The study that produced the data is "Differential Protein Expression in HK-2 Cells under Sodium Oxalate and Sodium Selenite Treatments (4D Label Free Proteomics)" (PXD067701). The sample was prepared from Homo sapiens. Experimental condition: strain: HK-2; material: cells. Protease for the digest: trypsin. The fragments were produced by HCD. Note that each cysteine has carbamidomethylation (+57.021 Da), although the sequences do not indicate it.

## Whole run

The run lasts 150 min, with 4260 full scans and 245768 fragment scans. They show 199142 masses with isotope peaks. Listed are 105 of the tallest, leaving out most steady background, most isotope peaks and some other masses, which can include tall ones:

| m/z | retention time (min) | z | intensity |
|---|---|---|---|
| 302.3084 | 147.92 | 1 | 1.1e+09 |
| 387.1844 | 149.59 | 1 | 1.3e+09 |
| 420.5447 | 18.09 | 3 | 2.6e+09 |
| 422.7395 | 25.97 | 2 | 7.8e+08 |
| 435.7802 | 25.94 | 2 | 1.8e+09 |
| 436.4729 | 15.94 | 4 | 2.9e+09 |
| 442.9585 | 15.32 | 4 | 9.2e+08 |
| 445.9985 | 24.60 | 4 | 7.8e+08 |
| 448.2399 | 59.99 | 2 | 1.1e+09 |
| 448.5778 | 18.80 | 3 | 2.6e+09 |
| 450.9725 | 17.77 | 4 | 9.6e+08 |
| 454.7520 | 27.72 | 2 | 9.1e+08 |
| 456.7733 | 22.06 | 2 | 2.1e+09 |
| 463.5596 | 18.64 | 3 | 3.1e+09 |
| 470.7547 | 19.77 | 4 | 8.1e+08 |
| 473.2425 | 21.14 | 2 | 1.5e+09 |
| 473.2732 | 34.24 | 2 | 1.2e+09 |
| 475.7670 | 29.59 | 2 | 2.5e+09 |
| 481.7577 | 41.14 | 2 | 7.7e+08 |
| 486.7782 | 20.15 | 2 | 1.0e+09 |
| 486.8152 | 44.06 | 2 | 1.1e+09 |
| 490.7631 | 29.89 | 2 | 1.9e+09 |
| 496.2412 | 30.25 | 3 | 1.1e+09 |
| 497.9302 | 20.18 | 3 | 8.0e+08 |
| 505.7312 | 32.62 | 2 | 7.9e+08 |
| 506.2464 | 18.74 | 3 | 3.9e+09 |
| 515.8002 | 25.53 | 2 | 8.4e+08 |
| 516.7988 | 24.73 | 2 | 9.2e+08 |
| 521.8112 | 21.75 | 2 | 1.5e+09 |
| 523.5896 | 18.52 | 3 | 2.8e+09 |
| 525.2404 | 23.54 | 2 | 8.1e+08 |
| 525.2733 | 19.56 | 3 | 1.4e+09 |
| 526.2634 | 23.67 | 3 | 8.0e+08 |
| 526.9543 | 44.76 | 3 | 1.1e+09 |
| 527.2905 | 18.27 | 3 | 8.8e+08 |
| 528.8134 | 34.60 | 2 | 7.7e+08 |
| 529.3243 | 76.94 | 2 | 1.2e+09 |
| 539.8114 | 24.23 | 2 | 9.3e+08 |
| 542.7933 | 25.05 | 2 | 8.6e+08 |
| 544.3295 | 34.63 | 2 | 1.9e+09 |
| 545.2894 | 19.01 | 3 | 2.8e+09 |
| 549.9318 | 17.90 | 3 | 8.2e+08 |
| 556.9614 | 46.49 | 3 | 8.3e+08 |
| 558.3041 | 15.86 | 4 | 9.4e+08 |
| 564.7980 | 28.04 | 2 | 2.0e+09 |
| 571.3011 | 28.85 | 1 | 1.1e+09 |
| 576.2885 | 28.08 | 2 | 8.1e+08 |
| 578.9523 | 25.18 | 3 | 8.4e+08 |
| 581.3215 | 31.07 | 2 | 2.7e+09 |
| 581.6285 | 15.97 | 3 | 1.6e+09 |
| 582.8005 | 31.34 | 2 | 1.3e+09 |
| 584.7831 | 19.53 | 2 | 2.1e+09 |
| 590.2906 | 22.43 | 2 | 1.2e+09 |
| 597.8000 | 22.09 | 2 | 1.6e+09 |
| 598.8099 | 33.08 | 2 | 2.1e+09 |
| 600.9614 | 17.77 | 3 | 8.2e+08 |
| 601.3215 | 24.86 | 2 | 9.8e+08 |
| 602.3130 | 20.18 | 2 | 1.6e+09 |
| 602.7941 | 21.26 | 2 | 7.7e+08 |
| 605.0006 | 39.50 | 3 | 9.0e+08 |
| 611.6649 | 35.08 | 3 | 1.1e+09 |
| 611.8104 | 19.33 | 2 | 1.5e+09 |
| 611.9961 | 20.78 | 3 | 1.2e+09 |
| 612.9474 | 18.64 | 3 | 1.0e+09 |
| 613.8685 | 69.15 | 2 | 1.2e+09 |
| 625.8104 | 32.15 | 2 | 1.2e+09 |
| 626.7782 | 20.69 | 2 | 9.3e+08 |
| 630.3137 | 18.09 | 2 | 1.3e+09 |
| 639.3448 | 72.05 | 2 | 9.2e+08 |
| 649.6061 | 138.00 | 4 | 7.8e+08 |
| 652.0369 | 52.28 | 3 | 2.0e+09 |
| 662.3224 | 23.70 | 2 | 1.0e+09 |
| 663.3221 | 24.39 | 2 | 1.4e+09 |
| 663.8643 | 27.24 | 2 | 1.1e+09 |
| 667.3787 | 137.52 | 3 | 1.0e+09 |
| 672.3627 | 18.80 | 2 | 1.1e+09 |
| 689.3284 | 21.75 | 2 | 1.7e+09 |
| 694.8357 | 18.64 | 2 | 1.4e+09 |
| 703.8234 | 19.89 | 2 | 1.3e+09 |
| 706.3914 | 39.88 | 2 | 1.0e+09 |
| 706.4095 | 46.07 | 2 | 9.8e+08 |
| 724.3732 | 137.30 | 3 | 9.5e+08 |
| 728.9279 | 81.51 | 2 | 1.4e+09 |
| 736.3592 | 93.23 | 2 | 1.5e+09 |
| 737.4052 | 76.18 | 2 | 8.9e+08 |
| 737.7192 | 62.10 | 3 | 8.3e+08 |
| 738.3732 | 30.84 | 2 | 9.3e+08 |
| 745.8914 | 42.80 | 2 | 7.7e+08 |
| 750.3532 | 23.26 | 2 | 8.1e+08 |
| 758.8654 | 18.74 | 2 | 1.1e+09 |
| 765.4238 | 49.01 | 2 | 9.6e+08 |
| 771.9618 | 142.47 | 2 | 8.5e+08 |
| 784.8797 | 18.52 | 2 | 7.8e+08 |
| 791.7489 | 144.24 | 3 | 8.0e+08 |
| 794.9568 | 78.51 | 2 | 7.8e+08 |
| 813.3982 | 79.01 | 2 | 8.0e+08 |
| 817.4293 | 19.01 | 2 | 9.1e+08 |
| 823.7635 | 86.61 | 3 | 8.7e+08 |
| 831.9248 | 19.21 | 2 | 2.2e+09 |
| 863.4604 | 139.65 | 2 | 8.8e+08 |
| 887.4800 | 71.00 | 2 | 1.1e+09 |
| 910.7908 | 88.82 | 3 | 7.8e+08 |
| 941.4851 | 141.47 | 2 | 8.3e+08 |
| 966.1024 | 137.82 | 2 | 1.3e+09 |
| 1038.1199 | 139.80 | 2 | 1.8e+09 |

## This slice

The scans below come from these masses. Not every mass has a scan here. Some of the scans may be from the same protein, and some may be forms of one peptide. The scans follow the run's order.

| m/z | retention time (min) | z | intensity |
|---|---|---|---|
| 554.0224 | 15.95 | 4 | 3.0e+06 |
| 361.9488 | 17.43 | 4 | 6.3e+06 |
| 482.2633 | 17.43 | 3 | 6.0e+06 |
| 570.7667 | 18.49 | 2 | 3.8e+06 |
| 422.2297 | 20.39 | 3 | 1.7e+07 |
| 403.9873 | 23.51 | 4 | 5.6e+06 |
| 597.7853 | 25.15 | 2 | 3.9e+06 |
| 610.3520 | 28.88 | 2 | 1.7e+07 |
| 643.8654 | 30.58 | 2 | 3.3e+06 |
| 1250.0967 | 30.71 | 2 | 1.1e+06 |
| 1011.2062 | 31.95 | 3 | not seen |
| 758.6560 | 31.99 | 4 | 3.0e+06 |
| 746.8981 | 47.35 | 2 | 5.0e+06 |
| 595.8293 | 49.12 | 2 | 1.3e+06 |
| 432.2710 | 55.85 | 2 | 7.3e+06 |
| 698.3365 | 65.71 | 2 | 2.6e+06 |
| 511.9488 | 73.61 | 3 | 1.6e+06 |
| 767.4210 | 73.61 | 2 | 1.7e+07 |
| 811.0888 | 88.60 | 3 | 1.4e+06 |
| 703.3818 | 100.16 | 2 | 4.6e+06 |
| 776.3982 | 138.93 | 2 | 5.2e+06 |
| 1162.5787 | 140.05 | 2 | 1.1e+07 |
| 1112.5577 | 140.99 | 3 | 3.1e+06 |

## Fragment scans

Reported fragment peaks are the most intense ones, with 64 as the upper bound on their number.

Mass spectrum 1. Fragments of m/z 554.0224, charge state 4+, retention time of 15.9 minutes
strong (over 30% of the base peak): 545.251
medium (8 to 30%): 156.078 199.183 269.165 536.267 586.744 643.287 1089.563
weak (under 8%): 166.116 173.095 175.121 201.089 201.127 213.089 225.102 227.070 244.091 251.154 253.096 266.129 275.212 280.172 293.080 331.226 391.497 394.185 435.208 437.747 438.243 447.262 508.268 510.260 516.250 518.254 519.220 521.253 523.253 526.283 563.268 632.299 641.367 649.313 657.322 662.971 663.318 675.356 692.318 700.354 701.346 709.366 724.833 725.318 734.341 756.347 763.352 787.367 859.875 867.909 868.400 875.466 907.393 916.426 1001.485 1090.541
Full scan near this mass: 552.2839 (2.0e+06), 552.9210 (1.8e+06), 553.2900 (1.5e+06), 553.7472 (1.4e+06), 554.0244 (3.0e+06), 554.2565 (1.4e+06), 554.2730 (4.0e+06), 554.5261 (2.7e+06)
Assignments:
m/z 156.08: y(1)+
m/z 269.17: y(2)+
m/z 521.25: y(4)+
m/z 787.37: y(6)+
m/z 394.19: y(6)++
m/z 1001.49: y(8)+
m/z 867.91: y(15)++
m/z 662.97: y(17)+++
m/z 657.32: b(12)++
m/z 251.15: y(2)-H2O+
m/z 199.18: a(2)+
What it could be: {"IIDHSHSDGLHTIHEHDLH": 0.85, "another sequence or form": 0.15}

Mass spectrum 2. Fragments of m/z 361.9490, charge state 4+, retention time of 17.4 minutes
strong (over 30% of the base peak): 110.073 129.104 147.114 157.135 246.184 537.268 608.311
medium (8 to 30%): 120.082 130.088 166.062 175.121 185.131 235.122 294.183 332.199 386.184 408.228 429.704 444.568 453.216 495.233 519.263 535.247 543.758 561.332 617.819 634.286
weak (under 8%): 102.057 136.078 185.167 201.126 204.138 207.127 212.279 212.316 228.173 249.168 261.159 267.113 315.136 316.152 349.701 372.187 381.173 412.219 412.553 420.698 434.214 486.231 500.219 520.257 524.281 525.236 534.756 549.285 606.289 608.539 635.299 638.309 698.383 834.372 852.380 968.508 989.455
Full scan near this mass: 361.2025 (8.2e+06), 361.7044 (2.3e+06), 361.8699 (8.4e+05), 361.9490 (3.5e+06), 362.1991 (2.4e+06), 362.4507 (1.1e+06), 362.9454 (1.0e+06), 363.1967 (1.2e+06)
Assignments:
m/z 147.11: y(1)+
m/z 246.18: y(2)+
m/z 561.33: y(5)+
m/z 698.38: y(6)+
m/z 349.70: y(6)++
m/z 968.51: y(9)+
m/z 549.29: y(10)++
m/z 617.82: y(11)++
m/z 412.22: y(11)+++
m/z 444.57: y(12)+++
m/z 486.23: b(9)++
m/z 129.10: y(1)-H2O+
m/z 130.09: y(1)-NH3+
m/z 228.17: y(2)-H2O+
m/z 316.15: b(6)-NH3++
m/z 434.21: b(8)-NH3++
m/z 453.22: internal HSID
m/z 102.06: imm E
m/z 110.07: imm H
m/z 412.55: y(11)+++ M+1
What it could be: {"IPHENGVHSIDVK": 0.98}

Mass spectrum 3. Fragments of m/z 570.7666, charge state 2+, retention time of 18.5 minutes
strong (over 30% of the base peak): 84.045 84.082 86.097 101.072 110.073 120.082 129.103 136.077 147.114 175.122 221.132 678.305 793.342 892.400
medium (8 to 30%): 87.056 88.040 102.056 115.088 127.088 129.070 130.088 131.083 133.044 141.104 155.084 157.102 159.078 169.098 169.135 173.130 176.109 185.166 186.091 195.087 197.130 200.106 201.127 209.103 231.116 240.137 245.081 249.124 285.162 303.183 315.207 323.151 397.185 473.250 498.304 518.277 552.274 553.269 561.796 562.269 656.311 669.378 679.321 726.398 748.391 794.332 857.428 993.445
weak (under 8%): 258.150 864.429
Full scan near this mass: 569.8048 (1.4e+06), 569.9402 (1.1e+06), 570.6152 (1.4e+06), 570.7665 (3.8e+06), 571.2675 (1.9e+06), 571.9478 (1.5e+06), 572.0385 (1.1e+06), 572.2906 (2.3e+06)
Assignments:
m/z 175.12: y(1)+
m/z 303.18: y(3)+
m/z 518.28: y(5)+
m/z 678.31: y(6)+
m/z 793.34: y(7)+
m/z 892.40: y(8)+
m/z 993.45: y(9)+
m/z 249.12: b(2)+
m/z 231.12: b(2)-H2O+
m/z 221.13: a(2)+
m/z 84.05: imm Q-NH3
m/z 88.04: imm D
m/z 101.07: imm Q
m/z 120.08: imm F
m/z 133.04: imm C(cam)
What it could be: {"FTVDCSQAGR": 0.99}

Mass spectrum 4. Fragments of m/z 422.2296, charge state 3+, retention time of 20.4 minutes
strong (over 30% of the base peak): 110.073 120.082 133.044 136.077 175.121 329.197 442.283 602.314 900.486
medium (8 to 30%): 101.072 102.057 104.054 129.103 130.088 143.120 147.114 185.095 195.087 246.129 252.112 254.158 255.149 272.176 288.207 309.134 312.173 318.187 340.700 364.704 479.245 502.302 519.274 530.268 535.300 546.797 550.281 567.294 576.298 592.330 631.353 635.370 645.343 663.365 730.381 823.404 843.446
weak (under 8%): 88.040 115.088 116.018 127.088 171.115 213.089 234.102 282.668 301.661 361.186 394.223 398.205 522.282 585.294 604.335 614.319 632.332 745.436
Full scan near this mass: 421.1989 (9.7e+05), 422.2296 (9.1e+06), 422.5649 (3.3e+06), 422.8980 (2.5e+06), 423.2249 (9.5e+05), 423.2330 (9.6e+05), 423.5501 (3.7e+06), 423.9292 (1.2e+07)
Assignments:
m/z 175.12: y(1)+
m/z 272.18: y(2)+
m/z 329.20: y(3)+
m/z 442.28: y(4)+
m/z 602.31: y(5)+
m/z 301.66: y(5)++
m/z 730.38: y(7)+
m/z 843.45: y(8)+
m/z 900.49: y(9)+
m/z 519.27: y(10)++
m/z 576.30: y(12)++
m/z 171.12: b(2)+
m/z 535.30: b(6)+
m/z 592.33: b(7)+
m/z 663.37: b(8)+
m/z 823.40: b(9)+
m/z 255.15: y(2)-NH3+
m/z 312.17: y(3)-NH3+
m/z 585.29: y(5)-NH3+
m/z 645.34: b(8)-H2O+
m/z 143.12: a(2)+
m/z 635.37: a(8)+
m/z 252.11: internal GGH
m/z 309.13: internal GGHG
m/z 110.07: imm H
m/z 133.04: imm C(cam)
What it could be: {"IGGHGLGACLGPR": 0.99}

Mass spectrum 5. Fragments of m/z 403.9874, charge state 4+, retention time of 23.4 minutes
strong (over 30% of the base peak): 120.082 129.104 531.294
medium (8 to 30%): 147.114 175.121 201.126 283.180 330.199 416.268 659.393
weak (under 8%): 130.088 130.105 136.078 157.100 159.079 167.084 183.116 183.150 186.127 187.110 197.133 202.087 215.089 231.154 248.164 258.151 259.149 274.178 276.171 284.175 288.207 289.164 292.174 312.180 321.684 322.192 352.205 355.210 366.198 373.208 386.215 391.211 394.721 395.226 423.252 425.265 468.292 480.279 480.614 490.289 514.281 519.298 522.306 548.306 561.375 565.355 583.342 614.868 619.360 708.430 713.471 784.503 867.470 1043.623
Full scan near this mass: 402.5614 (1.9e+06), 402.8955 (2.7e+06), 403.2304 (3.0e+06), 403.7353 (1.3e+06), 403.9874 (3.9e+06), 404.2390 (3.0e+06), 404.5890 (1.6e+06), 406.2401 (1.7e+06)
Assignments:
m/z 147.11: y(1)+
m/z 248.16: y(2)+
m/z 561.38: y(5)+
m/z 708.43: y(6)+
m/z 423.25: y(7)++
m/z 522.31: y(9)++
m/z 614.87: y(11)++
m/z 519.30: y(14)+++
m/z 157.10: b(2)+
m/z 130.09: y(1)-NH3+
m/z 129.10: a(2)+
m/z 258.15: a(3)+
m/z 283.18: internal GKP
m/z 120.08: imm F
m/z 130.11: a(2)+ M+1
What it could be: {"GVEVGKPTHFTVLTK": 0.90}

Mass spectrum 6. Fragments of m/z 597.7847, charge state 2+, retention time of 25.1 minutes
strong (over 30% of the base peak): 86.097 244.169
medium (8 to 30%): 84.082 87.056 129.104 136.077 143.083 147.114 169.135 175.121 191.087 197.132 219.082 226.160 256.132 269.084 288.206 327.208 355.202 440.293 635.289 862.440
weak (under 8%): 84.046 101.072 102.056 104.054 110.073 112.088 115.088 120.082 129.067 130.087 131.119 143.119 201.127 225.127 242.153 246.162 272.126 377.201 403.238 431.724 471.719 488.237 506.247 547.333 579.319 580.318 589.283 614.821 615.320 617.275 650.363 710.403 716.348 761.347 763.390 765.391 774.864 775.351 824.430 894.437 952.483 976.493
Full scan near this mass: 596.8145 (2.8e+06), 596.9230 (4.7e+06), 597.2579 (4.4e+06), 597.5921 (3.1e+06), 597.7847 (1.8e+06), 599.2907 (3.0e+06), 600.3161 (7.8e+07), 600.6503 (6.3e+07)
Assignments:
m/z 147.11: y(1)+
m/z 650.36: y(6)+
m/z 765.39: y(7)+
m/z 862.44: y(8)+
m/z 431.72: y(8)++
m/z 976.49: y(9)+
m/z 219.08: b(2)+
m/z 129.10: y(1)-H2O+
m/z 130.09: y(1)-NH3+
m/z 191.09: a(2)+
m/z 84.05: imm E-H2O
m/z 84.08: imm K-NH3
m/z 87.06: imm N
m/z 102.06: imm E
m/z 104.05: imm M
m/z 120.08: imm F
What it could be: {"SMNPDGFEAVK": 0.85, "another sequence or form": 0.15}

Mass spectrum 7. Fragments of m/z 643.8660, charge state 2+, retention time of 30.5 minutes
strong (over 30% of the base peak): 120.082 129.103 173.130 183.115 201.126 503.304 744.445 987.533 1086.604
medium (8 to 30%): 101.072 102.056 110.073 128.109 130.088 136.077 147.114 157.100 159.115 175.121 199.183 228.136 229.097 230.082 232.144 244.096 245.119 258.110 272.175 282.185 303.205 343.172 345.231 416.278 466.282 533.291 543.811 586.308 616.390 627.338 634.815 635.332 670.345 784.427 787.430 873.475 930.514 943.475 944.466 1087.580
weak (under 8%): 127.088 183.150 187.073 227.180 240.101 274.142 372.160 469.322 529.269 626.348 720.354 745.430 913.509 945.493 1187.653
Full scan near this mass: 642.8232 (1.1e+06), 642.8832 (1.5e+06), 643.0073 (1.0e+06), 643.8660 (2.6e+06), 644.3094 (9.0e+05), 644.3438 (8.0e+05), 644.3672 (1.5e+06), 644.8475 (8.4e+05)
Assignments:
m/z 175.12: y(1)+
m/z 232.14: y(2)+
m/z 345.23: y(3)+
m/z 503.30: y(5)+
m/z 616.39: y(6)+
m/z 744.45: y(7)+
m/z 930.51: y(9)+
m/z 987.53: y(10)+
m/z 1086.60: y(11)+
m/z 543.81: y(11)++
m/z 1187.65: y(12)+
m/z 201.13: b(2)+
m/z 784.43: b(8)+
m/z 183.12: b(2)-H2O+
m/z 282.19: b(3)-H2O+
m/z 173.13: a(2)+
m/z 129.10: internal VG-CO
m/z 157.10: internal VG
m/z 187.07: internal GE
m/z 240.10: internal EQ-H2O
m/z 244.10: internal GGE
m/z 258.11: internal EQ
m/z 101.07: imm Q
m/z 102.06: imm E
What it could be: {"VTVGGEQISAIGR": 0.99}

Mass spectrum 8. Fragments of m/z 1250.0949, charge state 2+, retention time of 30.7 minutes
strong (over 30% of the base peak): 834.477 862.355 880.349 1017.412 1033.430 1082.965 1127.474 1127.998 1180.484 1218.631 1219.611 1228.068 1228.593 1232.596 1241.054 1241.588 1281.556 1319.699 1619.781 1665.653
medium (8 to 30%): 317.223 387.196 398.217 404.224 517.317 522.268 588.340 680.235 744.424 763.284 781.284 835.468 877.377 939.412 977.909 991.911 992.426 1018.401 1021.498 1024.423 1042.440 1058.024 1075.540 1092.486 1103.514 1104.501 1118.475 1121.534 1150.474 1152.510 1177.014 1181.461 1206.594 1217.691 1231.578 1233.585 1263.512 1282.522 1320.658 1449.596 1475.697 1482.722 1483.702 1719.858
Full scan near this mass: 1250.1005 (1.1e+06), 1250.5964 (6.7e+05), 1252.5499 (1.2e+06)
Assignments:
m/z 317.22: y(3)+
m/z 834.48: y(8)+
m/z 1218.63: y(12)+
m/z 1319.70: y(13)+
m/z 1482.72: y(14)+
m/z 1619.78: y(15)+
m/z 1058.02: y(20)++
m/z 680.24: b(7)+
m/z 781.28: b(8)+
m/z 880.35: b(9)+
m/z 1017.41: b(10)+
m/z 1180.48: b(11)+
m/z 1449.60: b(14)+
m/z 1665.65: b(16)+
m/z 991.91: b(19)++
m/z 1042.44: b(20)++
m/z 1127.47: b(22)++
m/z 1177.01: b(23)++
m/z 1263.51: b(12)-H2O+
m/z 1033.43: b(20)-H2O++
m/z 1082.97: b(21)-H2O++
m/z 1118.48: b(22)-H2O++
m/z 1241.05: precursor-H2O++
What it could be: {"DN(-nh3)GDGTHTVHYTPATDGPYTVAVK": 0.70, "another sequence or form": 0.30}

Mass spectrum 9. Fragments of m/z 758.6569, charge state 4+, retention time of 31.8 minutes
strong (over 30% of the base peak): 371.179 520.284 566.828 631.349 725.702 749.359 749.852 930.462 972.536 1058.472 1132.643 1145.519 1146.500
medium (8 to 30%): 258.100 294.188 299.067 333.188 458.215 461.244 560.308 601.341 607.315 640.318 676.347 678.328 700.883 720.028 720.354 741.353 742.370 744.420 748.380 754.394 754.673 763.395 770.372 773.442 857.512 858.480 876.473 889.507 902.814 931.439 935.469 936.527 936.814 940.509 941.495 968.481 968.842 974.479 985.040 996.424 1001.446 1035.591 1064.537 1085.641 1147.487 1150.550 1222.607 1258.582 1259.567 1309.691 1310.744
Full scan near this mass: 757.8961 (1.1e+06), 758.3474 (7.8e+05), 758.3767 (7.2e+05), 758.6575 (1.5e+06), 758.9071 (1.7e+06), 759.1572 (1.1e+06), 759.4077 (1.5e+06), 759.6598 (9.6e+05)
Assignments:
m/z 461.24: y(4)+
m/z 560.31: y(5)+
m/z 631.35: y(6)+
m/z 744.42: y(7)+
m/z 857.51: y(8)+
m/z 972.54: y(9)+
m/z 1085.64: y(10)+
m/z 1309.69: y(12)+
m/z 935.47: y(25)+++
m/z 968.48: y(26)+++
m/z 1064.54: b(9)+
m/z 725.70: b(19)+++
m/z 763.40: b(20)+++
m/z 754.39: precursor-NH3++++
What it could be: {"KVVEINHEDLGHDHVSHLDILAVQEGK": 0.90}
Likely also present: CPLSGACYSPEFK, 2+, precursor 758.35. Ions: b(3)+ 371.18, y(6)+ 770.37, y(8)+ 1001.45, y(11)+ 1258.58

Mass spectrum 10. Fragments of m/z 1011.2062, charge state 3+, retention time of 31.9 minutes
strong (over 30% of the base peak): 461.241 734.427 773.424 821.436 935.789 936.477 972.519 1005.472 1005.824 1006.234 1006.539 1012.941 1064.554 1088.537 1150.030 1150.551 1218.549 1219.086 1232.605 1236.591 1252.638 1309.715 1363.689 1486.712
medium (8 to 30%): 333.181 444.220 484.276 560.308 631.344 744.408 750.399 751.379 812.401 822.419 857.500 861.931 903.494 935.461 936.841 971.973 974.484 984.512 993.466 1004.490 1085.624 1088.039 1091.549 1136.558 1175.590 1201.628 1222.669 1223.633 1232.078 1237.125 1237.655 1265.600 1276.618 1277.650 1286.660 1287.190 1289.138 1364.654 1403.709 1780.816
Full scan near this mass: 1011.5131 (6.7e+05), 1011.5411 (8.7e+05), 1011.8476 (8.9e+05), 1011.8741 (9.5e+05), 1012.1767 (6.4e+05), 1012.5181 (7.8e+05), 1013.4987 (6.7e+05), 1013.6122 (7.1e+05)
Same neutral mass as scan 9, in a different charge state and at about the same time. The peaks in common include scan 9's b(9)+, y(4)+, y(5)+, y(6)+, y(8)+, y(9)+, y(10)+ and y(12)+.
Assignments:
m/z 333.18: y(3)+
m/z 461.24: y(4)+
m/z 560.31: y(5)+
m/z 631.34: y(6)+
m/z 857.50: y(8)+
m/z 972.52: y(9)+
m/z 1085.62: y(10)+
m/z 1222.67: y(11)+
m/z 1309.72: y(12)+
m/z 773.42: y(14)++
m/z 984.51: y(18)++
m/z 1064.55: b(9)+
m/z 1486.71: b(13)+
m/z 812.40: b(14)++
m/z 861.93: b(15)++
m/z 1088.04: b(19)++
m/z 822.42: y(15)-NH3++
m/z 1277.65: b(23)-NH3++
m/z 1088.54: b(19)++ M+1
What it could be: {"KVVEINHEDLGHDHVSHLDILAVQEGK": 0.90}

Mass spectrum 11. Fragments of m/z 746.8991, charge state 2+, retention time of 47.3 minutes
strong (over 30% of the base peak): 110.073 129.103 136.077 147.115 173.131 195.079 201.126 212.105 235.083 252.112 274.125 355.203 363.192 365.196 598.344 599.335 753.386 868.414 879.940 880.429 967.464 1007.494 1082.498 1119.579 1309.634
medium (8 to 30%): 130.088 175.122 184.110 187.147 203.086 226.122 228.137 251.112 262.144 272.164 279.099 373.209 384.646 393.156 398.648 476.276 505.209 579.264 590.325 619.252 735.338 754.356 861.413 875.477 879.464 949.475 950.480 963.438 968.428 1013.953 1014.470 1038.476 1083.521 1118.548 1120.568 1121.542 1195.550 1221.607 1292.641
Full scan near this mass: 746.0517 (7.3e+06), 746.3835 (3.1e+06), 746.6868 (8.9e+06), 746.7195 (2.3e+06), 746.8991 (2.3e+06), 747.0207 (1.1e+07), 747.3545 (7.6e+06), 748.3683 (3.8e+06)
Assignments:
m/z 147.12: y(1)+
m/z 950.48: y(8)+
m/z 1007.49: y(9)+
m/z 1120.57: y(10)+
m/z 1221.61: y(11)+
m/z 1292.64: y(12)+
m/z 201.13: b(2)+
m/z 272.16: b(3)+
m/z 373.21: b(4)+
m/z 129.10: y(1)-H2O+
m/z 130.09: y(1)-NH3+
m/z 355.20: b(4)-H2O+
m/z 173.13: a(2)+
What it could be: {"SIATIGSTCDLNLK": 0.85, "another sequence or form": 0.15}

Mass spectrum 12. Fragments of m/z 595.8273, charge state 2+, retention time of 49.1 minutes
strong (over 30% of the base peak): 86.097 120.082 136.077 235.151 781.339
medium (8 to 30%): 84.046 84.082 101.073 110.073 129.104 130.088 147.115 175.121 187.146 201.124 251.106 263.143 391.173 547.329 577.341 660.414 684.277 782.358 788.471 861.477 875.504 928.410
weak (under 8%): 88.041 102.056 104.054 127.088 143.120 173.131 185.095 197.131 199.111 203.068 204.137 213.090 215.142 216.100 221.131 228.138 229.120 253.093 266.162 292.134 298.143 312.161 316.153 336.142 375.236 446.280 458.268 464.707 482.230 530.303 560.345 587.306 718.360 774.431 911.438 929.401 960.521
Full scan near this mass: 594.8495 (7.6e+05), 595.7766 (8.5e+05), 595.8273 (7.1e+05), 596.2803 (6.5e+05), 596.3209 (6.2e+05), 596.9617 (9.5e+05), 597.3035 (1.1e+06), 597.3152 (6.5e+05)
Assignments:
m/z 175.12: y(1)+
m/z 375.24: y(3)+
m/z 446.28: y(4)+
m/z 547.33: y(5)+
m/z 660.41: y(6)+
m/z 788.47: y(7)+
m/z 875.50: y(8)+
m/z 203.07: b(2)+
m/z 316.15: b(3)+
m/z 530.30: y(5)-NH3+
m/z 298.14: b(3)-H2O+
m/z 587.31: precursor-NH3++
m/z 84.05: imm Q-NH3
m/z 86.10: imm L/I
m/z 88.04: imm D
m/z 101.07: imm Q
What it could be: {"SDLSQLTASIR": 0.90}

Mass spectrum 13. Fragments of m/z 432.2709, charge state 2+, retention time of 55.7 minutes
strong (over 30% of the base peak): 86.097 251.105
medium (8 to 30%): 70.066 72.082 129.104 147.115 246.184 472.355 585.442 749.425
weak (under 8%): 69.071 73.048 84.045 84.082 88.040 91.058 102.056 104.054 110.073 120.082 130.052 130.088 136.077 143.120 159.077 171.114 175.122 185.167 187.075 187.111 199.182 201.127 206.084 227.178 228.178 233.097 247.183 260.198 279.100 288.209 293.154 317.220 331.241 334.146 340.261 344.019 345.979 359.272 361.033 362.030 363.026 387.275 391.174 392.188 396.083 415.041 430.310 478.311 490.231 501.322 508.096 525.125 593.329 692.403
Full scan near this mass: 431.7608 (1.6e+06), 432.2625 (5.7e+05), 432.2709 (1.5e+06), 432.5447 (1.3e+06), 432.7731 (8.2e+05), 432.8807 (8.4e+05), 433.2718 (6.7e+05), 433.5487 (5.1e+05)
Assignments:
m/z 147.12: y(1)+
m/z 246.18: y(2)+
m/z 359.27: y(3)+
m/z 472.36: y(4)+
m/z 585.44: y(5)+
m/z 279.10: b(2)+
m/z 392.19: b(3)+
m/z 129.10: y(1)-H2O+
m/z 130.09: y(1)-NH3+
m/z 88.04: a(1)+
m/z 251.11: a(2)+
m/z 199.18: internal IL-CO
m/z 227.18: internal IL
m/z 72.08: imm V
m/z 84.08: imm K-NH3
m/z 86.10: imm L/I
m/z 136.08: imm Y
What it could be: {"DYILIVK": 0.98}

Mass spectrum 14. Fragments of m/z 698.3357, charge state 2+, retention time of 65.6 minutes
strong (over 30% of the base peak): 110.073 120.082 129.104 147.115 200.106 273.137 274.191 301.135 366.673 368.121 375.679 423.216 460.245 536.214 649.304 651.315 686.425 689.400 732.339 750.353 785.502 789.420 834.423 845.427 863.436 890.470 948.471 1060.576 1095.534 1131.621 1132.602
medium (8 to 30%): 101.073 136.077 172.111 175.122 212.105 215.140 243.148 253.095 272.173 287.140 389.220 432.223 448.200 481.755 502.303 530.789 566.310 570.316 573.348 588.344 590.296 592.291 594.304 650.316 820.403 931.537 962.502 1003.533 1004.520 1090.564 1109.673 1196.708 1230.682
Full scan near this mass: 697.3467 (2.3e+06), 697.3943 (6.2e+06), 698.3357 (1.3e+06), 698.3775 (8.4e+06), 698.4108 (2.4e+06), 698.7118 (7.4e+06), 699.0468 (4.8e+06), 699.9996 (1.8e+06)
Assignments:
m/z 175.12: y(1)+
m/z 432.22: y(3)+
m/z 590.30: y(5)+
m/z 820.40: y(7)+
m/z 948.47: y(8)+
m/z 1095.53: y(9)+
m/z 301.14: b(2)+
m/z 448.20: b(3)+
m/z 287.14: y(2)-NH3+
m/z 273.14: a(2)+
m/z 101.07: imm Q
m/z 120.08: imm F
What it could be: {"NWFQMVSAQER": 0.80, "another sequence or form": 0.20}

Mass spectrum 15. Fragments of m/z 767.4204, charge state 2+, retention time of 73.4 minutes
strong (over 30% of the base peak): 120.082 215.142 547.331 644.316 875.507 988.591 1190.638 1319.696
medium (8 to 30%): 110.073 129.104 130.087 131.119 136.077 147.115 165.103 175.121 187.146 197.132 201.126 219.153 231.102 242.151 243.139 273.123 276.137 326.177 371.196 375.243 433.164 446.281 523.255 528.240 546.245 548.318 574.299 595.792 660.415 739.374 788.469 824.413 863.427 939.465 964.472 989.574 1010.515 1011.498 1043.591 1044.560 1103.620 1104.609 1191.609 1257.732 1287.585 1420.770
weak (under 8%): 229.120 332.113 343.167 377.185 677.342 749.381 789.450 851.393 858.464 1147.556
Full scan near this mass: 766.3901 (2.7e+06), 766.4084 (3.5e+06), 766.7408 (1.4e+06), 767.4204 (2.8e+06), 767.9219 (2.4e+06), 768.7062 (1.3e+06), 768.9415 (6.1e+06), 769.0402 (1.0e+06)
Relative to scan 12, the neutral mass is about 343.19 Da heavier. Recurring here: scan 12's y(1)+, y(3)+, y(4)+, y(5)+, y(6)+, y(7)+ and y(8)+. Moved by the same mass: that scan's b(2)+ to 546.25 (b(5)+ here).
Assignments:
m/z 175.12: y(1)+
m/z 375.24: y(3)+
m/z 446.28: y(4)+
m/z 547.33: y(5)+
m/z 660.42: y(6)+
m/z 788.47: y(7)+
m/z 875.51: y(8)+
m/z 988.59: y(9)+
m/z 1103.62: y(10)+
m/z 1190.64: y(11)+
m/z 1319.70: y(12)+
m/z 215.14: b(2)+
m/z 546.25: b(5)+
m/z 197.13: b(2)-H2O+
m/z 326.18: b(3)-H2O+
m/z 528.24: b(5)-H2O+
m/z 187.15: a(2)+
m/z 201.13: internal LS
m/z 229.12: internal DL
m/z 231.10: internal TE
m/z 242.15: internal QL
m/z 332.11: internal ESD
m/z 433.16: internal TESD
What it could be: {"ITESDLSQLTASIR": 0.99}

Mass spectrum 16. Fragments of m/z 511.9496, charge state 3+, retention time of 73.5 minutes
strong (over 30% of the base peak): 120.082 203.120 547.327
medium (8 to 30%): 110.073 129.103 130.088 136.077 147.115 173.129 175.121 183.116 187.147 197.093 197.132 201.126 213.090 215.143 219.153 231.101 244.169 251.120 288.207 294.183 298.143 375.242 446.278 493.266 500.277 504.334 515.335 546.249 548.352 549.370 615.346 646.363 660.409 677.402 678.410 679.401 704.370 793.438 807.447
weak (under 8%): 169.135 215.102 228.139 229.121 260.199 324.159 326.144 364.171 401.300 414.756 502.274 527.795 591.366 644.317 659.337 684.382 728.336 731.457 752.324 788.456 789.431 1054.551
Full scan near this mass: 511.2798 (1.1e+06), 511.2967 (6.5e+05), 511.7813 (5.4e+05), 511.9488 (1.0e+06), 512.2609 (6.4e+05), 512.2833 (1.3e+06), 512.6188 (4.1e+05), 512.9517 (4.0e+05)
Same neutral mass as scan 15, at another charge and at about the same time. Shared peaks include scan 15's b(2)+, b(5)+, y(1)+, y(3)+, y(4)+, y(5)+ and y(6)+.
Assignments:
m/z 175.12: y(1)+
m/z 288.21: y(2)+
m/z 375.24: y(3)+
m/z 446.28: y(4)+
m/z 547.33: y(5)+
m/z 660.41: y(6)+
m/z 215.14: b(2)+
m/z 546.25: b(5)+
m/z 659.34: b(6)+
m/z 197.13: b(2)-H2O+
m/z 187.15: a(2)+
What it could be: {"ITESDLSQLTASIR": 0.99}

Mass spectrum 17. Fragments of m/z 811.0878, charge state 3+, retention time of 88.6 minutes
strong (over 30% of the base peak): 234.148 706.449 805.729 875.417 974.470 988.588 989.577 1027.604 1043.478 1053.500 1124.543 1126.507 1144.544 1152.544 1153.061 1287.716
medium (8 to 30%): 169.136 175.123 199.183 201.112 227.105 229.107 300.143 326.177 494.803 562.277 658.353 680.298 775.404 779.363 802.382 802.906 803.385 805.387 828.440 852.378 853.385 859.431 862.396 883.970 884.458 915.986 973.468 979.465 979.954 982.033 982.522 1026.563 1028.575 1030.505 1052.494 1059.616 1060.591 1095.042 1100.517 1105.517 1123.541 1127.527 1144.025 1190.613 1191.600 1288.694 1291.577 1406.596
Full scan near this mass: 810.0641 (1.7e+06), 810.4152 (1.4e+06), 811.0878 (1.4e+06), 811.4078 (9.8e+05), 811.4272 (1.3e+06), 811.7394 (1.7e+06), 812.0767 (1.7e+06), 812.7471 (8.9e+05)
Assignments:
m/z 988.59: y(9)+
m/z 494.80: y(9)++
m/z 1059.62: y(10)+
m/z 1287.72: y(12)+
m/z 680.30: b(6)+
m/z 779.36: b(7)+
m/z 1043.48: b(9)+
m/z 1144.54: b(10)+
m/z 862.40: b(8)-H2O+
m/z 1126.51: b(10)-H2O+
m/z 805.39: precursor-NH3+++
What it could be: {"CPEGHVVTYTPMAPGNYLIAIK": 0.60, "another sequence or form": 0.40}

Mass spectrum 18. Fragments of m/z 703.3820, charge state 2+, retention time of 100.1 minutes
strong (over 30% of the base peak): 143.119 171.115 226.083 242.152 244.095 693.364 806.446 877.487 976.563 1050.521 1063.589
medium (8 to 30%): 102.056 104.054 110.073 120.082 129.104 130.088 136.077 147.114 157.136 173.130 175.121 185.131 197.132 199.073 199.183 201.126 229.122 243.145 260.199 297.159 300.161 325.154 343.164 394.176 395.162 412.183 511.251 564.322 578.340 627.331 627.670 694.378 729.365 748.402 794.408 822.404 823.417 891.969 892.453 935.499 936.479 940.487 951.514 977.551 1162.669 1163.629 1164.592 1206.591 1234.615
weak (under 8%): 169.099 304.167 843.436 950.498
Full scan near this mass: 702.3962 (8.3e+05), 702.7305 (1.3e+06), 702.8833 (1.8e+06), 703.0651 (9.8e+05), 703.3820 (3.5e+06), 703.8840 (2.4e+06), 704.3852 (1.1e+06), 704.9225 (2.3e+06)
Assignments:
m/z 175.12: y(1)+
m/z 304.17: y(2)+
m/z 564.32: y(4)+
m/z 693.36: y(5)+
m/z 806.45: y(6)+
m/z 877.49: y(7)+
m/z 976.56: y(8)+
m/z 1063.59: y(9)+
m/z 1162.67: y(10)+
m/z 244.10: b(2)+
m/z 343.16: b(3)+
m/z 226.08: b(2)-H2O+
m/z 325.15: b(3)-H2O+
m/z 412.18: b(4)-H2O+
m/z 511.25: b(5)-H2O+
m/z 102.06: a(1)+
m/z 694.38: precursor-H2O++
m/z 143.12: internal VA-CO
m/z 157.14: internal AL-CO
m/z 171.12: internal VA
m/z 185.13: internal AL
m/z 120.08: imm F
What it could be: {"ENVSVALEFLER": 0.99}

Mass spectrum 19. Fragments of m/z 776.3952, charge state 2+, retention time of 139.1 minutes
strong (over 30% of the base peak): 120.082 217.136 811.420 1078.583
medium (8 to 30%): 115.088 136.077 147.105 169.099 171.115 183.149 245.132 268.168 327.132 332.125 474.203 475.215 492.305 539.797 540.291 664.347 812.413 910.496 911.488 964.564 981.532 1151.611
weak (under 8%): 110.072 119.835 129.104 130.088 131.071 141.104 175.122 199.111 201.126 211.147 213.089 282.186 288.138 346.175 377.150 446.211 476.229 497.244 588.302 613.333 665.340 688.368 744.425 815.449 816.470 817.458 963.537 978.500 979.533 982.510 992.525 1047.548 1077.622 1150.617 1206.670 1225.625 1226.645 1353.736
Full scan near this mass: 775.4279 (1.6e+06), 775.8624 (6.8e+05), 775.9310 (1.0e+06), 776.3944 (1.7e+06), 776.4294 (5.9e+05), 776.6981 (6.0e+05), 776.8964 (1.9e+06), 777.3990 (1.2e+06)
Assignments:
m/z 175.12: y(1)+
m/z 492.31: y(4)+
m/z 664.35: y(6)+
m/z 811.42: y(7)+
m/z 910.50: y(8)+
m/z 981.53: y(9)+
m/z 1078.58: y(10)+
m/z 539.80: y(10)++
m/z 1225.63: y(11)+
m/z 613.33: y(11)++
m/z 327.13: b(4)+
m/z 474.20: b(5)+
m/z 446.21: a(5)+
m/z 141.10: internal PA-CO
m/z 169.10: internal PA
m/z 171.12: internal AV
m/z 213.09: internal DP
m/z 217.14: internal PF-CO
m/z 245.13: internal PF
m/z 268.17: internal PAV
m/z 120.08: imm F
What it could be: {"GGDPFPAVFGDFLGR": 0.99}

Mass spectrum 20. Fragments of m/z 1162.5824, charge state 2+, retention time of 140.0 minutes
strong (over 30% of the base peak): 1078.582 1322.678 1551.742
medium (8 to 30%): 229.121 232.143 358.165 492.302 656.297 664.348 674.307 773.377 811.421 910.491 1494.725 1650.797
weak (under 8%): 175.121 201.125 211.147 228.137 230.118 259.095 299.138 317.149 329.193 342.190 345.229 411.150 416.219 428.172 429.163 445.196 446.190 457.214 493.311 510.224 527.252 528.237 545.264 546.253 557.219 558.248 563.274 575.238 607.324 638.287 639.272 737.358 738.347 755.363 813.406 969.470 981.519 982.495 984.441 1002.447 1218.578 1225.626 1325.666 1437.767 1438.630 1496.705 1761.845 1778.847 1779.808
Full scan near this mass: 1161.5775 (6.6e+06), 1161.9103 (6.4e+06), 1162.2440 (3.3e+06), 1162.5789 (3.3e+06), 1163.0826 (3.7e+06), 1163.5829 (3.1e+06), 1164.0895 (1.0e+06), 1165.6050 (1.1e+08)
Against scan 19, this peptide measures about 772.37 Da heavier. Recurring here: scan 19's y(1)+, y(4)+, y(6)+, y(7)+, y(8)+, y(9)+, y(10)+ and y(11)+.
Assignments:
m/z 175.12: y(1)+
m/z 232.14: y(2)+
m/z 345.23: y(3)+
m/z 492.30: y(4)+
m/z 607.32: y(5)+
m/z 664.35: y(6)+
m/z 811.42: y(7)+
m/z 910.49: y(8)+
m/z 981.52: y(9)+
m/z 1078.58: y(10)+
m/z 1225.63: y(11)+
m/z 1494.73: y(14)+
m/z 229.12: b(2)+
m/z 358.17: b(3)+
m/z 445.20: b(4)+
m/z 546.25: b(5)+
m/z 674.31: b(6)+
m/z 773.38: b(7)+
m/z 1002.45: b(10)+
m/z 1761.85: y(17)-NH3+
m/z 528.24: b(5)-H2O+
m/z 656.30: b(6)-H2O+
m/z 755.36: b(7)-H2O+
m/z 984.44: b(10)-H2O+
m/z 1496.71: b(15)-NH3+
m/z 201.13: a(2)+
m/z 228.14: internal QV
m/z 230.12: internal TQ
m/z 259.10: internal EE
m/z 299.14: internal STQ-H2O
m/z 317.15: internal STQ
m/z 416.22: internal STQV
m/z 446.19: internal ESTQ
m/z 457.21: internal DPFP
What it could be: {"VEESTQVGGDPFPAVFGDFLGR": 0.99}

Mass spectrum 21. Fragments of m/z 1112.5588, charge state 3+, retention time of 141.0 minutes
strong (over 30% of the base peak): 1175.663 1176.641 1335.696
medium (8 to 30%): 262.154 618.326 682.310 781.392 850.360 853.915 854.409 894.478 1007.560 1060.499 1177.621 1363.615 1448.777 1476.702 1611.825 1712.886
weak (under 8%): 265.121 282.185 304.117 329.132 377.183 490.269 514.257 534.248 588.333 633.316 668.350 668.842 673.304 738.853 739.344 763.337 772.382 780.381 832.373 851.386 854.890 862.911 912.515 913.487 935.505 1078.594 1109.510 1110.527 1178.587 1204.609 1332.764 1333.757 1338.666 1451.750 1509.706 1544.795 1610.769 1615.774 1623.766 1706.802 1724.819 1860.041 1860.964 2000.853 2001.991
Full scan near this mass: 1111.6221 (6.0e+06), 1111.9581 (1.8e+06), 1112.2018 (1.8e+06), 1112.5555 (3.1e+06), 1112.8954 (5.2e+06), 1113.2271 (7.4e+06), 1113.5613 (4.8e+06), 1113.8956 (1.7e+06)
Assignments:
m/z 262.15: y(2)+
m/z 377.18: y(3)+
m/z 490.27: y(4)+
m/z 618.33: y(5)+
m/z 781.39: y(6)+
m/z 894.48: y(7)+
m/z 1007.56: y(8)+
m/z 1078.59: y(9)+
m/z 1175.66: y(10)+
m/z 588.33: y(10)++
m/z 1335.70: y(11)+
m/z 668.35: y(11)++
m/z 1448.78: y(12)+
m/z 1611.83: y(13)+
m/z 1712.89: y(14)+
m/z 763.34: b(7)+
m/z 850.36: b(8)+
m/z 1060.50: b(10)+
m/z 1363.62: b(13)+
m/z 682.31: b(13)++
m/z 1476.70: b(14)+
m/z 738.85: b(14)++
m/z 1623.77: b(15)+
m/z 1724.82: b(16)+
m/z 862.91: b(16)++
m/z 673.30: b(13)-H2O++
m/z 1706.80: b(16)-H2O+
m/z 853.92: b(16)-H2O++
m/z 854.41: b(16)-NH3++
m/z 265.12: internal TY
m/z 282.19: internal PAL
m/z 304.12: internal STD
m/z 329.13: internal CPA
m/z 514.26: internal PISTD
m/z 534.25: internal YLCP
What it could be: {"YYGHGANSPISTDLFTYLCPALLYQIDSR": 0.99}

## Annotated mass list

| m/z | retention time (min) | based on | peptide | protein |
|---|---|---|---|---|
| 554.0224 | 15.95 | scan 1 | IIDHSHSDGLHTIHEHDLH | SLC39A10 |
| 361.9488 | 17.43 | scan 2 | IPHENGVHSIDVK | FLNC |
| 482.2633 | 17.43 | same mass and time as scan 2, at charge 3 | IPHENGVHSIDVK | FLNC |
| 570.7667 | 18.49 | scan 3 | FTVDCSQAGR | FLNC |
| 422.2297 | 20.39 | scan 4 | IGGHGLGACLGPR | FLNC |
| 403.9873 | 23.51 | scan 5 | GVEVGKPTHFTVLTK | FLNC |
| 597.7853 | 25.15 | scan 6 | SMNPDGFEAVK | CPM |
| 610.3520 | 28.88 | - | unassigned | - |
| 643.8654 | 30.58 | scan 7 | VTVGGEQISAIGR | DTD1 |
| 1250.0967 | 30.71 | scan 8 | DN(-nh3)GDGTHTVHYTPATDGPYTVAVK (uncertain) | FLNC, if the peptide is right |
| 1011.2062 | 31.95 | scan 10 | KVVEINHEDLGHDHVSHLDILAVQEGK | SLC39A10 |
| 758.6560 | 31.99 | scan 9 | KVVEINHEDLGHDHVSHLDILAVQEGK | SLC39A10 |
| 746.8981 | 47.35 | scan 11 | SIATIGSTCDLNLK | FLNC |
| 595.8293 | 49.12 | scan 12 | SDLSQLTASIR | FLNC |
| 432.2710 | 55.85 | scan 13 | DYILIVK | FLNC |
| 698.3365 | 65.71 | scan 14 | NWFQMVSAQER (uncertain) | FLNC, if the peptide is right |
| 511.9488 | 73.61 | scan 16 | ITESDLSQLTASIR | FLNC |
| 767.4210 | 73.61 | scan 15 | ITESDLSQLTASIR | FLNC |
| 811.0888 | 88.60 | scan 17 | CPEGHVVTYTPMAPGNYLIAIK (uncertain) | FLNC, if the peptide is right |
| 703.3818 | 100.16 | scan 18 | ENVSVALEFLER | FLNC |
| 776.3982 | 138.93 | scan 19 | GGDPFPAVFGDFLGR | FLNC |
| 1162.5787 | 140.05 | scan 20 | VEESTQVGGDPFPAVFGDFLGR | FLNC |
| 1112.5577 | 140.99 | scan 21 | YYGHGANSPISTDLFTYLCPALLYQIDSR | SLC39A10 |

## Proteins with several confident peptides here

- Scans 1, 9, 10 and 21: 3 peptides of Zinc transporter ZIP10 (SLC39A10, Q9ULF5). These scans cover residues 95-121, 346-374 and 604-622 of its 831 residues.
- Scans 2, 3, 4, 5, 11, 12, 13, 15, 16, 18, 19 and 20: 11 peptides of Filamin-C (FLNC, Q14315). These scans cover residues 98-109, 881-895, 1465-1474, 1645-1657, 1969-1982, 2146-2159, 2207-2228, 2469-2481 and 2703-2709 of its 2725 residues. Scans 8, 14 and 17 may belong here too.